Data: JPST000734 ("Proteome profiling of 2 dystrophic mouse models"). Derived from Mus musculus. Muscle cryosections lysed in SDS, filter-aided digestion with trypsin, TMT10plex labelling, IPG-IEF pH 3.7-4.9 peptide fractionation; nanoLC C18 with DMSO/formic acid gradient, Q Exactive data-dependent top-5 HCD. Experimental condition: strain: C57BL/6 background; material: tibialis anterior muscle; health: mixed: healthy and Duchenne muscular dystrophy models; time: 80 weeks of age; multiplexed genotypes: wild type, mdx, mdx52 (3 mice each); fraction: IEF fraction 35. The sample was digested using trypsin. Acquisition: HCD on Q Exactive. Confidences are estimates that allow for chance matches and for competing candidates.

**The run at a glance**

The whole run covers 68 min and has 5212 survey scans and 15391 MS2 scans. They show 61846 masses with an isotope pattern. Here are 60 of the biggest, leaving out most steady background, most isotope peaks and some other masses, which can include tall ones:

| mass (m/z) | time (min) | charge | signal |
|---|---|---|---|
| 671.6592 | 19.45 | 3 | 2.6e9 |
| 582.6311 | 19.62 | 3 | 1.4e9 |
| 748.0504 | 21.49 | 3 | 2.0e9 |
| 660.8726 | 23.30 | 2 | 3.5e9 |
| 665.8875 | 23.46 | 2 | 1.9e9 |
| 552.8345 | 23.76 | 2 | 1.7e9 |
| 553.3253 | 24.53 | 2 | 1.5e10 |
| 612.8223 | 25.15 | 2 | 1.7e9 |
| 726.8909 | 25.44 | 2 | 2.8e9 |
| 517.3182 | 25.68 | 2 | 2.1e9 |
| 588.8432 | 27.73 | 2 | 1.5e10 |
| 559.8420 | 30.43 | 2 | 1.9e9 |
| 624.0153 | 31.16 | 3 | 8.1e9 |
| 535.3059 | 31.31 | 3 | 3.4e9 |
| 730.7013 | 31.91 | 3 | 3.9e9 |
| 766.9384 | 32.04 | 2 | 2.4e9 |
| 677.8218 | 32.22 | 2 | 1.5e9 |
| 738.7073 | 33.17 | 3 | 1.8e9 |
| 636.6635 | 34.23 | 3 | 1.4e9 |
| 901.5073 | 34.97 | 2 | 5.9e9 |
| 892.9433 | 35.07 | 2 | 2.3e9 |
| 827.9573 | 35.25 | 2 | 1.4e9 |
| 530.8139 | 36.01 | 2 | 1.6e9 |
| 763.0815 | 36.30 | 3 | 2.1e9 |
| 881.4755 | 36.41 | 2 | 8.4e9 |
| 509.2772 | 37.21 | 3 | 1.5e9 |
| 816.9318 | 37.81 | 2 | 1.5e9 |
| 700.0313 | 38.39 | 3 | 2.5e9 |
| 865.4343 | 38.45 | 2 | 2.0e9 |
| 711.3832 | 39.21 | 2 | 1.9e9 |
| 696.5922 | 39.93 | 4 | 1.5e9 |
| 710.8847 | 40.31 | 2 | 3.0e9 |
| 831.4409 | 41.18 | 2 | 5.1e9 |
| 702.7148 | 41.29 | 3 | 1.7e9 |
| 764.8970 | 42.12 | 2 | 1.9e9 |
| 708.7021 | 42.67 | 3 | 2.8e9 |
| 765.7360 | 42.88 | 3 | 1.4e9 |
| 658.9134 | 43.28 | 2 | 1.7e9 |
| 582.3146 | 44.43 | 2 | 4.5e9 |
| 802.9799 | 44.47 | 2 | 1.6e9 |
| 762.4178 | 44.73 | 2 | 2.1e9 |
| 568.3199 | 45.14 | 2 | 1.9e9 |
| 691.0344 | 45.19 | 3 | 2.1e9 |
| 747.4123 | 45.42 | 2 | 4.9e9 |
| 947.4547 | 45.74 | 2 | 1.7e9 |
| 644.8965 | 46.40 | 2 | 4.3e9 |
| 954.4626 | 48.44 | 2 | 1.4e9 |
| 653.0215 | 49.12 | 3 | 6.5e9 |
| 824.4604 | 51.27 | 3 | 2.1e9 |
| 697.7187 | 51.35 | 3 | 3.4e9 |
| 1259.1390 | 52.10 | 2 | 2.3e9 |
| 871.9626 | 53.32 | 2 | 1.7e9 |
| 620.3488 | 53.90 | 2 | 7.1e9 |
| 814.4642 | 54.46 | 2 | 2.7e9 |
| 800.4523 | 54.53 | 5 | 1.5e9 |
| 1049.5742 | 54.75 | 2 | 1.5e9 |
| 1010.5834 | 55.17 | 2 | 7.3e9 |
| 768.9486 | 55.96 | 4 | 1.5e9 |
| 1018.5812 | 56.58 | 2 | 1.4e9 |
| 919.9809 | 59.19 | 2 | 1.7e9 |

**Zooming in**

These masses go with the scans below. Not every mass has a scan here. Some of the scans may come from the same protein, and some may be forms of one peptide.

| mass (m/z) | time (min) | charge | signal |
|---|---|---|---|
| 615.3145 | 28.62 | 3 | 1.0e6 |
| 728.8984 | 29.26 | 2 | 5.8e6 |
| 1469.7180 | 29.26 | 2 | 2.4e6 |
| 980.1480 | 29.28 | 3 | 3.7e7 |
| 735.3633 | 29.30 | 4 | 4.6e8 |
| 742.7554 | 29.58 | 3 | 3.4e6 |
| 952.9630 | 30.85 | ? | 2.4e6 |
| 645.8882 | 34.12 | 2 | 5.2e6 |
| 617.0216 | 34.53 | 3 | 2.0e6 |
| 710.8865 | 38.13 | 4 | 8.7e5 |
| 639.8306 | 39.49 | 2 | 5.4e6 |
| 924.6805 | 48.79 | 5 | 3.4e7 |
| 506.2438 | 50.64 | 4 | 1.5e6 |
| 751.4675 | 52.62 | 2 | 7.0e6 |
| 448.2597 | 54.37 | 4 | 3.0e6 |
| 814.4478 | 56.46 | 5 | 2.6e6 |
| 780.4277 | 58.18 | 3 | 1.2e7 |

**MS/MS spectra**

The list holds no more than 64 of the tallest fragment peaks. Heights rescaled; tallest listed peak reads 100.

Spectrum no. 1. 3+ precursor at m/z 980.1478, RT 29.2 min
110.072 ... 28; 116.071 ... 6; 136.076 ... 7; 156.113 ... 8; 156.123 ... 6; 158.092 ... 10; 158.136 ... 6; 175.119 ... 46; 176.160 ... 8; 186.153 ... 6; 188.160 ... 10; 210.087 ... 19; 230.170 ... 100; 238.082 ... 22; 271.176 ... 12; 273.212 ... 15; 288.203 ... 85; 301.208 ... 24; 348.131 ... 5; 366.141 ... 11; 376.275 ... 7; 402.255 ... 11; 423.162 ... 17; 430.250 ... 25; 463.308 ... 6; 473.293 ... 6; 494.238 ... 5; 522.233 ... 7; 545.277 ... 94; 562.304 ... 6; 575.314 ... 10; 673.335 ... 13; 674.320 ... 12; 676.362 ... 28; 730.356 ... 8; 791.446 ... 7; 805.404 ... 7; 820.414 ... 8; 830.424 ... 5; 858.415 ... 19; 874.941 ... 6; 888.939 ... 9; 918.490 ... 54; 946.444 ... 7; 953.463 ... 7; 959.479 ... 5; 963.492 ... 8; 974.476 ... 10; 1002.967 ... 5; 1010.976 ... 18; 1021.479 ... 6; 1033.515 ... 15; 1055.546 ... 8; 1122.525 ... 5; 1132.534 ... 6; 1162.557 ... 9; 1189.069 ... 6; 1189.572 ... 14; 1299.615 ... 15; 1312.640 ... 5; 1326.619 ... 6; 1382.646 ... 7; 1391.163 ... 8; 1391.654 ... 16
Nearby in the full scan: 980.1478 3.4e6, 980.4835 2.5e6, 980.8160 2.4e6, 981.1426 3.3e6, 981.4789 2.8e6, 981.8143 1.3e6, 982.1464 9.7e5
Matches:
#1 (+229.16)-AEDQGQYTC(+57.02)K(+229.16)HEDLETSAELR | almost certain
Assignments:
  175.119 y1 +R
  288.203 y2 +L
  575.314 y5 +SAE
  676.362 y6 +T
  805.404 y7 +E
  918.490 y8 +L
  1033.515 y9 +D
  1162.557 y10 +E
  1299.615 y11 +H
  959.479 y14^2 +TC(+57.02)K(+229.16)
  301.208 b1 +(+229.16)-A
  430.250 b2 +E
  545.277 b3 +D
  673.335 b4 +Q
  730.356 b5 +G
  858.415 b6 +Q
  1021.479 b7 +Y
  1122.525 b8 +T
  820.414 b10^2 +C(+57.02)K(+229.16)
  888.939 b11^2 +H
  953.463 b12^2 +E
  1010.976 b13^2 +D
  158.092 y1-NH3
  271.176 y2-NH3
  1189.069 y18-NH3^2
  273.212 a1
  402.255 a2
  830.424 a6
  974.476 precursor-NH3^3
  110.072 imm H
  136.076 imm Y
  230.170 whole tag
  1189.572 y18-NH3^2 iso1

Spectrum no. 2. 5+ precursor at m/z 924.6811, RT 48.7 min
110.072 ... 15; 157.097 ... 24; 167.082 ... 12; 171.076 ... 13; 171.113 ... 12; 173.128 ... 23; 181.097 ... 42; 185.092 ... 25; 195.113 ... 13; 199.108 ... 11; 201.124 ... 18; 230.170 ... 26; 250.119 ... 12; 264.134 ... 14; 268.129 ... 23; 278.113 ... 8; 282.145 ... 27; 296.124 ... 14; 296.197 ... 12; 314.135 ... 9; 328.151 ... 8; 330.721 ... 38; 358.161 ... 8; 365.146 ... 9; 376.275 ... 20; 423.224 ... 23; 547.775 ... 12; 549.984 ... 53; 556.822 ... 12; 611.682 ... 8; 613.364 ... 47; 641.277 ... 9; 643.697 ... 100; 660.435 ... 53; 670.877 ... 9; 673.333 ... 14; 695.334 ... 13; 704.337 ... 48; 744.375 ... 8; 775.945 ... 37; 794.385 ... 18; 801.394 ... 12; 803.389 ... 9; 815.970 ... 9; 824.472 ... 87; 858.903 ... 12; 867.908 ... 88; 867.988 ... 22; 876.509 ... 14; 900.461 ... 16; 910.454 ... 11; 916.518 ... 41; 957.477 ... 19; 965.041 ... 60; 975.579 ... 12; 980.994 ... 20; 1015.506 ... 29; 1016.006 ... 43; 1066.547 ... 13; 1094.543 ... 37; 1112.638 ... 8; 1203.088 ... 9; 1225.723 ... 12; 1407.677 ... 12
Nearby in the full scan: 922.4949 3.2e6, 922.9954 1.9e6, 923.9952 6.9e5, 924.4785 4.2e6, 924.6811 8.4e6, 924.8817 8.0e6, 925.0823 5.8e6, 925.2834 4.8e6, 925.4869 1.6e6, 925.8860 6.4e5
Matches:
#1 (+229.16)-AENEAGVGHPSEPTEILSIEDPTSPPSPPLDLHVTDAGRK(+229.16) picked at isotope +1 | almost certain
Assignments:
  376.275 y1 +K(+229.16)
  660.435 y4 +AGR
  330.721 y4^2
  876.509 y6 +TD
  975.579 y7 +V
  1112.638 y8 +H
  556.822 y8^2
  1225.723 y9 +L
  613.364 y9^2
  670.877 y10^2 +D
  775.945 y12^2 +PL
  824.472 y13^2 +P
  549.984 y13^3
  867.988 y14^2 +S
  916.518 y15^2 +P
  965.041 y16^2 +P
  643.697 y16^3
  673.333 b4
  744.375 b5 +A
  801.394 b6 +G
  900.461 b7 +V
  957.477 b8 +G
  1094.543 b9 +H
  547.775 b9^2
  1407.677 b12 +PSE
  704.337 b12^2
  803.389 b14^2 +PT
  867.908 b15^2 +E
  980.994 b17^2 +IL
  1203.088 b21^2
  695.334 b12-H2O^2
  794.385 b14-H2O^2
  858.903 b15-H2O^2
  1015.506 b18-H2O^2
  1066.547 a9
  157.097 GV internal
  167.082 PS-H2O internal
  171.113 PT-CO internal
  173.128 LS-CO internal
  181.097 PT-H2O internal
  185.092 PS internal
  195.113 PP internal
  199.108 PT internal
  201.124 LS internal
  264.134 SPP-H2O internal
  282.145 SPP internal
  296.124 PSE-H2O internal
  314.135 PSE internal
  328.151 EPT internal
  358.161 IED internal
  423.224 PPLD internal
  641.277 PSEPTE internal
  110.072 imm H
  230.170 whole tag
  1016.006 b18-H2O^2 iso1

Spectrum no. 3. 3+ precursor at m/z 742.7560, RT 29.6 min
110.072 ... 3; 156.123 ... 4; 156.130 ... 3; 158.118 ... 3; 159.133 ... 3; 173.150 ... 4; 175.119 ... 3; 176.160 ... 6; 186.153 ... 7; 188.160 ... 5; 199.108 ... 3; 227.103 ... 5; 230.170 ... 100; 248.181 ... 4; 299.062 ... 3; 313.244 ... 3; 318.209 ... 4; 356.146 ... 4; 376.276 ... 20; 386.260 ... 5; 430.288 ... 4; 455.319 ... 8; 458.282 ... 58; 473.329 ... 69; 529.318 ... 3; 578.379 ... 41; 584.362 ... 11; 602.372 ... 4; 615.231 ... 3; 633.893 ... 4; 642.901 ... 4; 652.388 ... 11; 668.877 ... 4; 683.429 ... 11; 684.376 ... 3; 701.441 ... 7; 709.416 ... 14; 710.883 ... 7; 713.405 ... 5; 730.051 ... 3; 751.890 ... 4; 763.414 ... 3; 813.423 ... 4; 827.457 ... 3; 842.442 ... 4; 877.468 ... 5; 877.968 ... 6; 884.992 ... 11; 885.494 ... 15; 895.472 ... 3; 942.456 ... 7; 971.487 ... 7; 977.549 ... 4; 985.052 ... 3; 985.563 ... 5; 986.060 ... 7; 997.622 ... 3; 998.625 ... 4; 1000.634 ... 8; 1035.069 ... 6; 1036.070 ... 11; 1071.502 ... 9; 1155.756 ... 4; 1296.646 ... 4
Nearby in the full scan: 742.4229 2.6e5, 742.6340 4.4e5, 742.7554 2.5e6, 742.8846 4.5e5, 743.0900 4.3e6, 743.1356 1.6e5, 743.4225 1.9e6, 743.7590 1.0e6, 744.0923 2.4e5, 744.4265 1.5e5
Matches:
#1 (+229.16)-K(+100.02)PEEEEPK(+229.16)VEPK(+229.16) | highly likely
Assignments:
  376.276 y1 +K(+229.16)
  473.329 y2 +P
  602.372 y3 +E
  701.441 y4 +V
  1155.756 y6 +PK(+229.16)
  578.379 y6^2
  642.901 y7^2 +E
  884.992 y11^2
  458.282 b1 +(+229.16)-K(+100.02)
  684.376 b3 +PE
  813.423 b4 +E
  942.456 b5 +E
  1071.502 b6 +E
  763.414 b8^2 +PK(+229.16)
  877.468 b10^2 +VE
  455.319 y2-H2O
  584.362 y3-H2O
  683.429 y4-H2O
  633.893 y7-H2O^2
  827.457 y10-H2O^2
  430.288 a1
  199.108 PE-CO internal
  227.103 PE internal
  356.146 PEE internal
  713.405 EEPK(+229.16) internal
  230.170 whole tag
  877.968 b10^2 iso1
  885.494 y11^2 iso1

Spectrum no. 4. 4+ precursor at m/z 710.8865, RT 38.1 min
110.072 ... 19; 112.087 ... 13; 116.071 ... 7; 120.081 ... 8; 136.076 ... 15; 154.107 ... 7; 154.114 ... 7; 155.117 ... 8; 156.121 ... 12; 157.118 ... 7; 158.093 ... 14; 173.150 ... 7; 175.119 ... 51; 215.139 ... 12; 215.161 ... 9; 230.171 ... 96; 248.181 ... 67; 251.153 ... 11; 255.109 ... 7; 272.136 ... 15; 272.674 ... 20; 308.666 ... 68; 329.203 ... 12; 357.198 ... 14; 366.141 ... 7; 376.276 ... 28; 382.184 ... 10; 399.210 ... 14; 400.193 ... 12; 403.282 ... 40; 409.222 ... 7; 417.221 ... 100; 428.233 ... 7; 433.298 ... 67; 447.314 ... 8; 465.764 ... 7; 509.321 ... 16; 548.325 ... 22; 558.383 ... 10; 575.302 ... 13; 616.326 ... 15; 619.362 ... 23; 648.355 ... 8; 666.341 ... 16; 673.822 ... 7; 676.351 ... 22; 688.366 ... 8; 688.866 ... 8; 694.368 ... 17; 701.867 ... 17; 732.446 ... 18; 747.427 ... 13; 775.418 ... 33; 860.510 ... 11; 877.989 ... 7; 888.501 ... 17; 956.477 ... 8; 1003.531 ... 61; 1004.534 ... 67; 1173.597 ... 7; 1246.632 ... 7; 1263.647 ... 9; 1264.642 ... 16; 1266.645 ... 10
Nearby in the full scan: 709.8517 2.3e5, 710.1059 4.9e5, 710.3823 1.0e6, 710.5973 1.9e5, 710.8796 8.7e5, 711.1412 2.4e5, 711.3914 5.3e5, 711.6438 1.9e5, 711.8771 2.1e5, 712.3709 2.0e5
Matches: no confident match

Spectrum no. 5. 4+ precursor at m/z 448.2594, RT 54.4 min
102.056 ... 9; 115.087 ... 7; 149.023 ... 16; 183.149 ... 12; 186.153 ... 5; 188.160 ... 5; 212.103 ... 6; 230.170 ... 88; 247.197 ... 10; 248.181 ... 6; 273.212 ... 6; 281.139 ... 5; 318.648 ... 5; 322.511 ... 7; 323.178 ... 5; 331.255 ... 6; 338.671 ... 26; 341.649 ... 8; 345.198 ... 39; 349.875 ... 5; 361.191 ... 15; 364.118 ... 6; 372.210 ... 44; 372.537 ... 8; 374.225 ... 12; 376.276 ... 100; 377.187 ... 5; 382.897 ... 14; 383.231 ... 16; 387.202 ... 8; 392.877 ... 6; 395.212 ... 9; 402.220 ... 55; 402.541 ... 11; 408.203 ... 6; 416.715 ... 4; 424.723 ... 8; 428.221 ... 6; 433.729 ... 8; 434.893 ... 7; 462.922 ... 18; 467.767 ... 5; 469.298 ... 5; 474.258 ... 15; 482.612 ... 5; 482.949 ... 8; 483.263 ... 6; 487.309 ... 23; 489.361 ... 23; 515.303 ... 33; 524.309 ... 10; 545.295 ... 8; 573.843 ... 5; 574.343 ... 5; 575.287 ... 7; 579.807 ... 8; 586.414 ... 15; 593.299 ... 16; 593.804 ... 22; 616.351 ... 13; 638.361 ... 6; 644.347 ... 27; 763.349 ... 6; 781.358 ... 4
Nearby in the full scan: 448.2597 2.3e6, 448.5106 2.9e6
Matches: unidentified

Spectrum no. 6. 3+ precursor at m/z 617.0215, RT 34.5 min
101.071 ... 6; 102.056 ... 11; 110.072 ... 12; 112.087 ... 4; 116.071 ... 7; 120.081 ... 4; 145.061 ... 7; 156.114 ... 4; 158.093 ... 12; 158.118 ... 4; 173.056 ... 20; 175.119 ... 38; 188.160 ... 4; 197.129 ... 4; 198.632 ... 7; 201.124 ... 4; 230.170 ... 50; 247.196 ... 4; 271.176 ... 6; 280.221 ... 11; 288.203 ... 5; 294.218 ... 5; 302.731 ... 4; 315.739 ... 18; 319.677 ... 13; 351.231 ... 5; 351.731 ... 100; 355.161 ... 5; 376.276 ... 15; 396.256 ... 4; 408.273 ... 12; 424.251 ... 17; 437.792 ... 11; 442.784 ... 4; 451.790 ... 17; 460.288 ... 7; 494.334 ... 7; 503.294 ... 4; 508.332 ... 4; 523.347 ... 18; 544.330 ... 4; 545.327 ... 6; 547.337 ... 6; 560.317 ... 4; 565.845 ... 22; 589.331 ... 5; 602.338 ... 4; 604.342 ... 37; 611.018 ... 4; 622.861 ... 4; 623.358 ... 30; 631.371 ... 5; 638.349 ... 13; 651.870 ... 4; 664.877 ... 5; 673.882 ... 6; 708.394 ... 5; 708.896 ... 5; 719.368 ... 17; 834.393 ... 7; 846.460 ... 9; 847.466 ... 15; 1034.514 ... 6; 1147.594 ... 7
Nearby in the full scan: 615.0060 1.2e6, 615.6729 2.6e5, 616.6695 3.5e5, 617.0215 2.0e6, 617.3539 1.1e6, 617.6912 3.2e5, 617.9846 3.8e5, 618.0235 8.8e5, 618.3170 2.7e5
Matches:
#1 (+229.16)-K(+229.16)DLSIDDTSQIR | almost certain
Assignments:
  175.119 y1 +R
  288.203 y2 +I
  503.294 y4 +SQ
  604.342 y5 +T
  719.368 y6 +D
  834.393 y7 +D
  1034.514 y9 +SI
  1147.594 y10 +L
  294.218 b1^2 +(+229.16)-K(+229.16)
  351.731 b2^2 +D
  408.273 b3^2 +L
  451.790 b4^2 +S
  508.332 b5^2 +I
  565.845 b6^2 +D
  623.358 b7^2 +D
  673.882 b8^2 +T
  158.093 y1-NH3
  271.176 y2-NH3
  442.784 b4-H2O^2
  664.877 b8-H2O^2
  708.394 b9-H2O^2
  611.018 precursor-H2O^3
  201.124 LS internal
  101.071 imm Q
  112.087 imm R-NH3
  230.170 whole tag
  708.896 b9-H2O^2 iso1

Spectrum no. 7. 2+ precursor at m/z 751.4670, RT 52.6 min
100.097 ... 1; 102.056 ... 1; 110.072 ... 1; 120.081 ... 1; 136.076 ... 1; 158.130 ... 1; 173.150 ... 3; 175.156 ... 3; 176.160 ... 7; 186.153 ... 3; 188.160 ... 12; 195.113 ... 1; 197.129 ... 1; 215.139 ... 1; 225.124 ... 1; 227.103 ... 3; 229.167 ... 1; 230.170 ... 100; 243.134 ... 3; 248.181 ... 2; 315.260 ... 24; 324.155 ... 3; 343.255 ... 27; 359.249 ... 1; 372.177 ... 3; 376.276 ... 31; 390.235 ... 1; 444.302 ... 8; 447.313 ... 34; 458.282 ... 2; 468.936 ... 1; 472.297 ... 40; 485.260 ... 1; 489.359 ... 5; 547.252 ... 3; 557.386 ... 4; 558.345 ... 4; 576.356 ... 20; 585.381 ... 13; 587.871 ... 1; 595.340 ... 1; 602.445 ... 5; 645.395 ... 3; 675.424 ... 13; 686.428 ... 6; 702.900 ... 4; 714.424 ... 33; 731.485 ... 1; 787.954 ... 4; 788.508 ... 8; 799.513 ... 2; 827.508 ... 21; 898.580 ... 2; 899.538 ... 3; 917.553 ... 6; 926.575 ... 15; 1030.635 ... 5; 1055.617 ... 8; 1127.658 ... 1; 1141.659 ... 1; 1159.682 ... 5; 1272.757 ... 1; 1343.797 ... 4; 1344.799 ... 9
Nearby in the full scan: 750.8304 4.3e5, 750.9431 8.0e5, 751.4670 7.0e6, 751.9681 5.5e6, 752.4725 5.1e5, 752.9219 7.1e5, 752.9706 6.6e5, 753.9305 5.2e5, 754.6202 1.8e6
Matches:
#1 (+229.16)-IELELVEAK(+229.16) | almost certain
Assignments:
  376.276 y1 +K(+229.16)
  447.313 y2 +A
  576.356 y3 +E
  675.424 y4 +V
  788.508 y5 +L
  917.553 y6 +E
  1030.635 y7 +L
  1159.682 y8 +E
  343.255 b1 +(+229.16)-I
  472.297 b2 +E
  585.381 b3 +L
  714.424 b4 +E
  827.508 b5 +L
  926.575 b6 +V
  1055.617 b7 +E
  359.249 y1-NH3
  558.345 y3-H2O
  899.538 y6-H2O
  1141.659 y8-H2O
  315.260 a1
  444.302 a2
  557.386 a3
  686.428 a4
  799.513 a5
  898.580 a6
  215.139 EL-CO internal
  225.124 EL-H2O internal
  243.134 EL internal
  372.177 ELE internal
  485.260 ELEL internal
  102.056 imm E
  230.170 whole tag

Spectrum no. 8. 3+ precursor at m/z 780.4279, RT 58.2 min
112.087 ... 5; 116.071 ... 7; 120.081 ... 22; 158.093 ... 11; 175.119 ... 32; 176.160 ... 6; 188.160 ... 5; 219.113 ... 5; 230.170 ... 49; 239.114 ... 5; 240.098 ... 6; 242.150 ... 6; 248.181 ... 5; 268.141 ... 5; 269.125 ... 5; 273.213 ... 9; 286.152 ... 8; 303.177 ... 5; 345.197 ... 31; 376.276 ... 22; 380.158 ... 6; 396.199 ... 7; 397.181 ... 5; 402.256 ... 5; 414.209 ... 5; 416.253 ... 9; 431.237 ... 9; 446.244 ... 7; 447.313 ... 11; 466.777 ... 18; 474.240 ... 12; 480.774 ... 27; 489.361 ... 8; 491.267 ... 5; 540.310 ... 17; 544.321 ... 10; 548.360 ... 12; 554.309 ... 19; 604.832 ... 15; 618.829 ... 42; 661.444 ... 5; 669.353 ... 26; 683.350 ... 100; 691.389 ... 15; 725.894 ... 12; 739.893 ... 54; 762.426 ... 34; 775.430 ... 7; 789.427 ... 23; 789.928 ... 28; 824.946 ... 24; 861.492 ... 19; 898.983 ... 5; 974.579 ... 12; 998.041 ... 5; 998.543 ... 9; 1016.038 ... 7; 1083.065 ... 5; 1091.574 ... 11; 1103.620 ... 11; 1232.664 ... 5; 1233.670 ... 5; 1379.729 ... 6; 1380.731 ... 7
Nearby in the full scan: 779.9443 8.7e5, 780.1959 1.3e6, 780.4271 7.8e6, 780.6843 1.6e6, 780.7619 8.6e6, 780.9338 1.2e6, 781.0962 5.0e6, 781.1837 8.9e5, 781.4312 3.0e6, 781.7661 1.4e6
Matches:
#1 (+229.16)-DEK(+229.16)EFEELVAFIQQR | almost certain
Assignments:
  175.119 y1 +R
  303.177 y2 +Q
  431.237 y3 +Q
  544.321 y4 +I
  691.389 y5 +F
  762.426 y6 +A
  861.492 y7 +V
  974.579 y8 +L
  1103.620 y9 +E
  1232.664 y10 +E
  1379.729 y11 +F
  998.041 y14^2 +EK(+229.16)E
  345.197 b1 +(+229.16)-D
  474.240 b2 +E
  416.253 b3^2 +K(+229.16)
  480.774 b4^2 +E
  554.309 b5^2 +F
  618.829 b6^2 +E
  683.350 b7^2 +E
  739.893 b8^2 +L
  789.427 b9^2 +V
  824.946 b10^2 +A
  158.093 y1-NH3
  286.152 y2-NH3
  414.209 y3-NH3
  446.244 a2
  219.113 AF internal
  242.150 IQ internal
  112.087 imm R-NH3
  120.081 imm F
  230.170 whole tag
  789.928 b9^2 iso1
  998.543 y14^2 iso1
  1233.670 y10 iso1
  1380.731 y11 iso1

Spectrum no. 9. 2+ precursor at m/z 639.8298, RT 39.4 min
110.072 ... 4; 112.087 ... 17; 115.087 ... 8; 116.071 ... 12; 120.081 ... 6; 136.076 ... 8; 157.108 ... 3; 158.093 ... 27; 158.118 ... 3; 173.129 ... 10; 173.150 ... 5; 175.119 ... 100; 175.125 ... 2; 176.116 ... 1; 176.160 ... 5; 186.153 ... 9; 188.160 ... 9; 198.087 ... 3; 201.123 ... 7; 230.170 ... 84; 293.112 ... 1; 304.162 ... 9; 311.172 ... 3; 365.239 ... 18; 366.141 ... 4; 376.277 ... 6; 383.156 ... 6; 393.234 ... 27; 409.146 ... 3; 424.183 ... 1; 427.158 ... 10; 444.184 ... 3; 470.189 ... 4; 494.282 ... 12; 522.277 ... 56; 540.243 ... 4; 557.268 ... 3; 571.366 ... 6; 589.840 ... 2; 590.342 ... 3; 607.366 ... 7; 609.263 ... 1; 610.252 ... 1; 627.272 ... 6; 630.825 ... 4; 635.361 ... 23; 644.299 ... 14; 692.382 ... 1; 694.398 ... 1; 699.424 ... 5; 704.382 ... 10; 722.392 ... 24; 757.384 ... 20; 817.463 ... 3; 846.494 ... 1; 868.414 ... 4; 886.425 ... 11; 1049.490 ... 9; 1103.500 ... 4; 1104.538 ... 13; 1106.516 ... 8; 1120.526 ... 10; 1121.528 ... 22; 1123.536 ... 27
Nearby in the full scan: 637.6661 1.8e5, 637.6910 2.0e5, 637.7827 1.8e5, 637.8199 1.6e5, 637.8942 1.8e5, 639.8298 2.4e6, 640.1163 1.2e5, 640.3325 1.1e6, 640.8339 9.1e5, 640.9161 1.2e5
Matches:
#1 (+229.16)-YEISID(-18.01)GDR | about even
#2 (+229.16)-YEISIDGD(-18.01)R | about even
Localization is not certain.
Assignments for the leading candidate:
  175.119 y1 +R
  444.184 y4 +D(-18.01)GD
  557.268 y5 +I
  644.299 y6 +S
  757.384 y7 +I
  886.425 y8 +E
  393.234 b1 +(+229.16)-Y
  522.277 b2 +E
  635.361 b3 +I
  722.392 b4 +S
  1104.538 b8
  157.108 y1-H2O
  158.093 y1-NH3
  427.158 y4-NH3
  540.243 y5-NH3
  627.272 y6-NH3
  868.414 y8-H2O
  704.382 b4-H2O
  817.463 b5-H2O
  365.239 a1
  494.282 a2
  607.366 a3
  694.398 a4
  630.825 precursor-H2O^2
  173.129 IS-CO internal
  201.123 IS internal
  383.156 ID(-18.01)GD internal
  112.087 imm R-NH3
  136.076 imm Y
  230.170 whole tag

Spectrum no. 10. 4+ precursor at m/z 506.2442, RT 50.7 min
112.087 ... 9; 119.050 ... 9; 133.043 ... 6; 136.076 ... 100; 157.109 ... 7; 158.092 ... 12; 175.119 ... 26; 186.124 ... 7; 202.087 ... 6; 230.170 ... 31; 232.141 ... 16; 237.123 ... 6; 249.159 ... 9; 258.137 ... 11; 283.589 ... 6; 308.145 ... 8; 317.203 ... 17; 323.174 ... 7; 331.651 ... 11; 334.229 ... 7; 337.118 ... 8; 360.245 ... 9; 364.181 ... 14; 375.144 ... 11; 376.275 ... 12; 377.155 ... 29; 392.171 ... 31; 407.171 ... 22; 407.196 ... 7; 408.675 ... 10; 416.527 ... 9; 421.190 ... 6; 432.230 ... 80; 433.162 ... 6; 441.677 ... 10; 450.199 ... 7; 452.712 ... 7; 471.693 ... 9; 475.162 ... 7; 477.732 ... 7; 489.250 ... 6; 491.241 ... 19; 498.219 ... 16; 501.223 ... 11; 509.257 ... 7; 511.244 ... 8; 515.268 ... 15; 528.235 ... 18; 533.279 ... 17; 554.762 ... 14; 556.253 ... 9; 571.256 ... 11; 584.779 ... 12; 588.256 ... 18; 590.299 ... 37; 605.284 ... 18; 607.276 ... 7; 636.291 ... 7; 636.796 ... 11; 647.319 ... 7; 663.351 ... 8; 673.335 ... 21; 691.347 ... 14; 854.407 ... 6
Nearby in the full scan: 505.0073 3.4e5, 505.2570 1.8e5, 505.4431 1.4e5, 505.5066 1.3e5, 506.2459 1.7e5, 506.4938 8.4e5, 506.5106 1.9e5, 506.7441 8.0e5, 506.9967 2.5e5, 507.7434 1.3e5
Matches:
#1 (+229.16)-SDTGTYIIEAVNVC(+57.02)GR with a calcium ion in place of two protons (+37.947 Da); the site is not settled | highly likely
Assignments:
  175.119 y1 +R
  232.141 y2 +G
  392.171 y3 +C(+57.02)
  491.241 y4 +V
  605.284 y5 +N
  471.693 y8^2 +E(+37.95)AV
  528.235 y9^2 +I
  584.779 y10^2 +I
  317.203 b1 +(+229.16)-S
  432.230 b2 +D
  533.279 b3 +T
  590.299 b4 +G
  691.347 b5 +T
  854.407 b6 +Y
  157.109 y1-H2O
  158.092 y1-NH3
  375.144 y3-NH3
  588.256 y5-NH3
  515.268 b3-H2O
  673.335 b5-H2O
  663.351 a5
  112.087 imm R-NH3
  133.043 imm C(cam)
  136.076 imm Y
  230.170 whole tag

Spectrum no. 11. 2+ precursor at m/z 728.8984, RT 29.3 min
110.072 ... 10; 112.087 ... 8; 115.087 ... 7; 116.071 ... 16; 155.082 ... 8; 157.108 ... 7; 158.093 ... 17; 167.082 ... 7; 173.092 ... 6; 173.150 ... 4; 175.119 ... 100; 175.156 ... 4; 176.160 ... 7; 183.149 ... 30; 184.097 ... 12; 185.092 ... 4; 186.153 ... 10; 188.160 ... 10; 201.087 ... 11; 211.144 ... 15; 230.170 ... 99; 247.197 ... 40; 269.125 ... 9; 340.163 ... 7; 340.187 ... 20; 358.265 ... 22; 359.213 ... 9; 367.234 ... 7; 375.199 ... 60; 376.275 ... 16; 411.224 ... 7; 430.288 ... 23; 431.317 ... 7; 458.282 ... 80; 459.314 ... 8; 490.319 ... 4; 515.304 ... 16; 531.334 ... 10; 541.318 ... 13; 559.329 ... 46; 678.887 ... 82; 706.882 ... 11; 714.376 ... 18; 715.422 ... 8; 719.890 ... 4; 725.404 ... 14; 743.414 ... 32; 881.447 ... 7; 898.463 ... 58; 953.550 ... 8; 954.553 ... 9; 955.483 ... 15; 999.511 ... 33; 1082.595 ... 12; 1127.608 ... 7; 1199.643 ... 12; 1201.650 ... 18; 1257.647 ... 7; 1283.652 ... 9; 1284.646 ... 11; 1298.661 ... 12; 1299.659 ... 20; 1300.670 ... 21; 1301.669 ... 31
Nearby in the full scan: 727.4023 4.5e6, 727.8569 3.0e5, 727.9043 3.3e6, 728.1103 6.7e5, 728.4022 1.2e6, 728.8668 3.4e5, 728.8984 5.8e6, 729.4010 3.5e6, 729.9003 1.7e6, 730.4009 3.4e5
Matches:
#1 (+229.16)-K(+100.02)TPSPIEAER | highly likely
Assignments:
  175.119 y1 +R
  375.199 y3 +AE
  714.376 y6 +PIE
  898.463 y8 +PS
  999.511 y9 +T
  458.282 b1 +(+229.16)-K(+100.02)
  559.329 b2 +T
  743.414 b4 +PS
  953.550 b6 +PI
  1082.595 b7 +E
  157.108 y1-H2O
  158.093 y1-NH3
  541.318 b2-H2O
  725.404 b4-H2O
  430.288 a1
  531.334 a2
  715.422 a4
  719.890 precursor-H2O^2
  167.082 PS-H2O internal
  173.092 EA-CO internal
  183.149 PI-CO internal
  185.092 PS internal
  201.087 EA internal
  211.144 PI internal
  340.187 PIE internal
  411.224 PIEA internal
  112.087 imm R-NH3
  230.170 whole tag
  954.553 b6 iso1

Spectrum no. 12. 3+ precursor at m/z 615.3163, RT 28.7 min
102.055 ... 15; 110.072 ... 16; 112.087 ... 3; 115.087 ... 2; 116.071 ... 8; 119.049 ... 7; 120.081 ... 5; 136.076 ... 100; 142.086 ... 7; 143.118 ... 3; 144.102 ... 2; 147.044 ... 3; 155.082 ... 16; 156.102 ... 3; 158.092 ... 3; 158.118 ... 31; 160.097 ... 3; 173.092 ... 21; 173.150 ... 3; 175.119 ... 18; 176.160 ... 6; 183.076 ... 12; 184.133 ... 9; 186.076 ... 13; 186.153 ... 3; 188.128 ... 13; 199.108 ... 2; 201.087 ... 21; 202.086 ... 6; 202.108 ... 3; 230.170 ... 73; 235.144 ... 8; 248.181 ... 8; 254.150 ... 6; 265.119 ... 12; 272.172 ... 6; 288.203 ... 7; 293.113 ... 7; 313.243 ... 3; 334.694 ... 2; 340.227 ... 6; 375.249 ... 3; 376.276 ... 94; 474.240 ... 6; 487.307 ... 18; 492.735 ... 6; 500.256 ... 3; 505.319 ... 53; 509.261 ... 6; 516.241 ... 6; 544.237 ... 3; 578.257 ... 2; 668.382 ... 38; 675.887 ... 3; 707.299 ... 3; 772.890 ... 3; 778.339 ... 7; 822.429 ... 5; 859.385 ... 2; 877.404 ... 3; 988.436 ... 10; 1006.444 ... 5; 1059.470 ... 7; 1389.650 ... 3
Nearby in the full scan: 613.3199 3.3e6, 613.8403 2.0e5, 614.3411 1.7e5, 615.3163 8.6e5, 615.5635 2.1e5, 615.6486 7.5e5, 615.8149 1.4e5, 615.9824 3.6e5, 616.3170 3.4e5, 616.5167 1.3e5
Matches:
#1 EAVYEREEAVYEK(+229.16) | almost certain
Assignments:
  376.276 y1 +K(+229.16)
  505.319 y2 +E
  668.382 y3 +Y
  334.694 y3^2
  772.890 y10^2
  822.429 y11^2 +V
  201.087 b2 +EA
  877.404 b7
  1006.444 b8 +E
  487.307 y2-H2O
  183.076 b2-H2O
  988.436 b8-H2O
  1059.470 b9-H2O
  102.055 a1
  173.092 a2
  265.119 YE-CO internal
  293.113 YE internal
  544.237 EREE internal
  578.257 YERE internal
  112.087 imm R-NH3
  136.076 imm Y
  230.170 whole tag

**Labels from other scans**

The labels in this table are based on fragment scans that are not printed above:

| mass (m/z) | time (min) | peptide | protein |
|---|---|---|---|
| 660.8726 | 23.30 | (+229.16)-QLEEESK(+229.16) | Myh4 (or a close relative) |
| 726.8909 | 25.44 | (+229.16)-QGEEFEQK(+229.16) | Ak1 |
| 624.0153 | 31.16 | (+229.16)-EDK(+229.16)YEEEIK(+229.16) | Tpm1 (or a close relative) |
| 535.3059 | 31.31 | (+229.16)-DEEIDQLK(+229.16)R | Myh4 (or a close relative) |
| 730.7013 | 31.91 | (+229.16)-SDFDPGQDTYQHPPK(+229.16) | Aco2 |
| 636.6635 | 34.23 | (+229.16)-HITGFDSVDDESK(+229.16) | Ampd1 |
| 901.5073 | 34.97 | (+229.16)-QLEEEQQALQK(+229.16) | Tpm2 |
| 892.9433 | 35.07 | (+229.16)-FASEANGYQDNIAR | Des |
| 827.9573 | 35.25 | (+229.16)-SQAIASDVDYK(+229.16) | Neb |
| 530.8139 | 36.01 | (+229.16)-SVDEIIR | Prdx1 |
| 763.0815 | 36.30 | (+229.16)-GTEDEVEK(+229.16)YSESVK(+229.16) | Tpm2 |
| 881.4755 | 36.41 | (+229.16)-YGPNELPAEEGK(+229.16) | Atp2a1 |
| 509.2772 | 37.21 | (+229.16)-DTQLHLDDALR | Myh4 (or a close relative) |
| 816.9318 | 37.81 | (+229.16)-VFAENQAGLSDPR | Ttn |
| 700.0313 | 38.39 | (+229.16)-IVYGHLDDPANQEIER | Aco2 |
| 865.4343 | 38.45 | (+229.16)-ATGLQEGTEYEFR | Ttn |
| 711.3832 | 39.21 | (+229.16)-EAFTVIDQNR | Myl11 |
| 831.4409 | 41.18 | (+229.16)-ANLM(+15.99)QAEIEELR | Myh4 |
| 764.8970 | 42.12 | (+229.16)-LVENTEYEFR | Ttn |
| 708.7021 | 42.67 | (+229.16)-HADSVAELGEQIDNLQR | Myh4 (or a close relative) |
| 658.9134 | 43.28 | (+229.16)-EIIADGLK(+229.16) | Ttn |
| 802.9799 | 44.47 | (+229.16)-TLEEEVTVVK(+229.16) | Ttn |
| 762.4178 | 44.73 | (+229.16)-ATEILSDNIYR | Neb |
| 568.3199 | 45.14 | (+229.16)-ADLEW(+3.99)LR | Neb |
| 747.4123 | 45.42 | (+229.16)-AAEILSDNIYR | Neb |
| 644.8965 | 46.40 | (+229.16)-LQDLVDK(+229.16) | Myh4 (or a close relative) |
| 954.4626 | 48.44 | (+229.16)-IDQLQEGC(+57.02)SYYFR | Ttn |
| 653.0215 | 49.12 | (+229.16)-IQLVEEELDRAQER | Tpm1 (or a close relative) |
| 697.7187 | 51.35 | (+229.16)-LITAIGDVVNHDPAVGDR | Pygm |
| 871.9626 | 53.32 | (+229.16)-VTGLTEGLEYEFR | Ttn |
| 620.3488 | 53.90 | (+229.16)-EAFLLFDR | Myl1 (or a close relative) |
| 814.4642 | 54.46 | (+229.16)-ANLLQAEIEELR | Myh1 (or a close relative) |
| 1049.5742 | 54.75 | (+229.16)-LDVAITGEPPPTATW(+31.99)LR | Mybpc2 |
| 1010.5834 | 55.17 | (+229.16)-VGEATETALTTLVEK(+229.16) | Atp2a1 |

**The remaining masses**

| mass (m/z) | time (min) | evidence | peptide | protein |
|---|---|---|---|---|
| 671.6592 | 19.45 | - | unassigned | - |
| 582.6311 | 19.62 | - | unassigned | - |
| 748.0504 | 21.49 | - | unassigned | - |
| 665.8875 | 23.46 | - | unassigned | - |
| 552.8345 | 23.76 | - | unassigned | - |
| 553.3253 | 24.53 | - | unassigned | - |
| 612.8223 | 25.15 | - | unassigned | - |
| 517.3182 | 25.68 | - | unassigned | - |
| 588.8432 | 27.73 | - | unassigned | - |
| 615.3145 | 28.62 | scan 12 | EAVYEREEAVYEK(+229.16) | Ttn |
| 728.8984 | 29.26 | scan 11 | (+229.16)-K(+100.02)TPSPIEAER | Ttn |
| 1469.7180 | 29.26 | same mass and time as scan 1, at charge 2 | (+229.16)-AEDQGQYTC(+57.02)K(+229.16)HEDLETSAELR | Ttn |
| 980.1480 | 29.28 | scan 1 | (+229.16)-AEDQGQYTC(+57.02)K(+229.16)HEDLETSAELR | Ttn |
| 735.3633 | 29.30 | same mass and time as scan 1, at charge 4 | (+229.16)-AEDQGQYTC(+57.02)K(+229.16)HEDLETSAELR | Ttn |
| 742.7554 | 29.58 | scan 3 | (+229.16)-K(+100.02)PEEEEPK(+229.16)VEPK(+229.16) | Ttn |
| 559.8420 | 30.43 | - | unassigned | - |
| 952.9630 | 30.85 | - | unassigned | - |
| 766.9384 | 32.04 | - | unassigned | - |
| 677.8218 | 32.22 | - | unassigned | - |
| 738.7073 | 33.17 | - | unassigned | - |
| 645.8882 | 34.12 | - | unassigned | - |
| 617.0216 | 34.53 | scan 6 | (+229.16)-K(+229.16)DLSIDDTSQIR | Ttn |
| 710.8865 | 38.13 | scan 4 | unassigned | - |
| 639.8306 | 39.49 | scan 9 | (+229.16)-YEISID(-18.01)GDR (site uncertain) | Ttn |
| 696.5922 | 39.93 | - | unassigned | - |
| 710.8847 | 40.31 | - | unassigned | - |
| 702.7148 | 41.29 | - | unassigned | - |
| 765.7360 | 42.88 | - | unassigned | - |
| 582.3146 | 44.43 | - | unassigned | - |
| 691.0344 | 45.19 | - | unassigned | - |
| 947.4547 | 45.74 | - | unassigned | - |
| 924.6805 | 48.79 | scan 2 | (+229.16)-AENEAGVGHPSEPTEILSIEDPTSPPSPPLDLHVTDAGRK(+229.16) picked at isotope +1 | Ttn |
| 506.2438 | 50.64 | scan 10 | (+229.16)-SDTGTYIIEAVNVC(+57.02)GR with a calcium ion in place of two protons (+37.947 Da); the site is not settled | Ttn |
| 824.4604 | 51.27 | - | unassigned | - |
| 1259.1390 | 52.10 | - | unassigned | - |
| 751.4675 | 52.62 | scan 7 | (+229.16)-IELELVEAK(+229.16) | Ttn |
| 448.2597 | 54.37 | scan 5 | unassigned | - |
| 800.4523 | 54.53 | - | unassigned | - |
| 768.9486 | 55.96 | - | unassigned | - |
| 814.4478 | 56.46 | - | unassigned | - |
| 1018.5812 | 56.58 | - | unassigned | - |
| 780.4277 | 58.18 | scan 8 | (+229.16)-DEK(+229.16)EFEELVAFIQQR | Ttn |
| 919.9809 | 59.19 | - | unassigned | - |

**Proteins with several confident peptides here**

- Scans 1, 2, 3, 6, 7, 8, 9, 10, 11 and 12: 10 peptides of Titin (Ttn, A2ASS6). These scans cover residues 9523-9537, 9591-9599, 9696-9716, 9941-9953, 11299-11307, 12747-12758, 12868-12877, 13777-13788, 15545-15560 and 16049-16088 of its 35213 residues.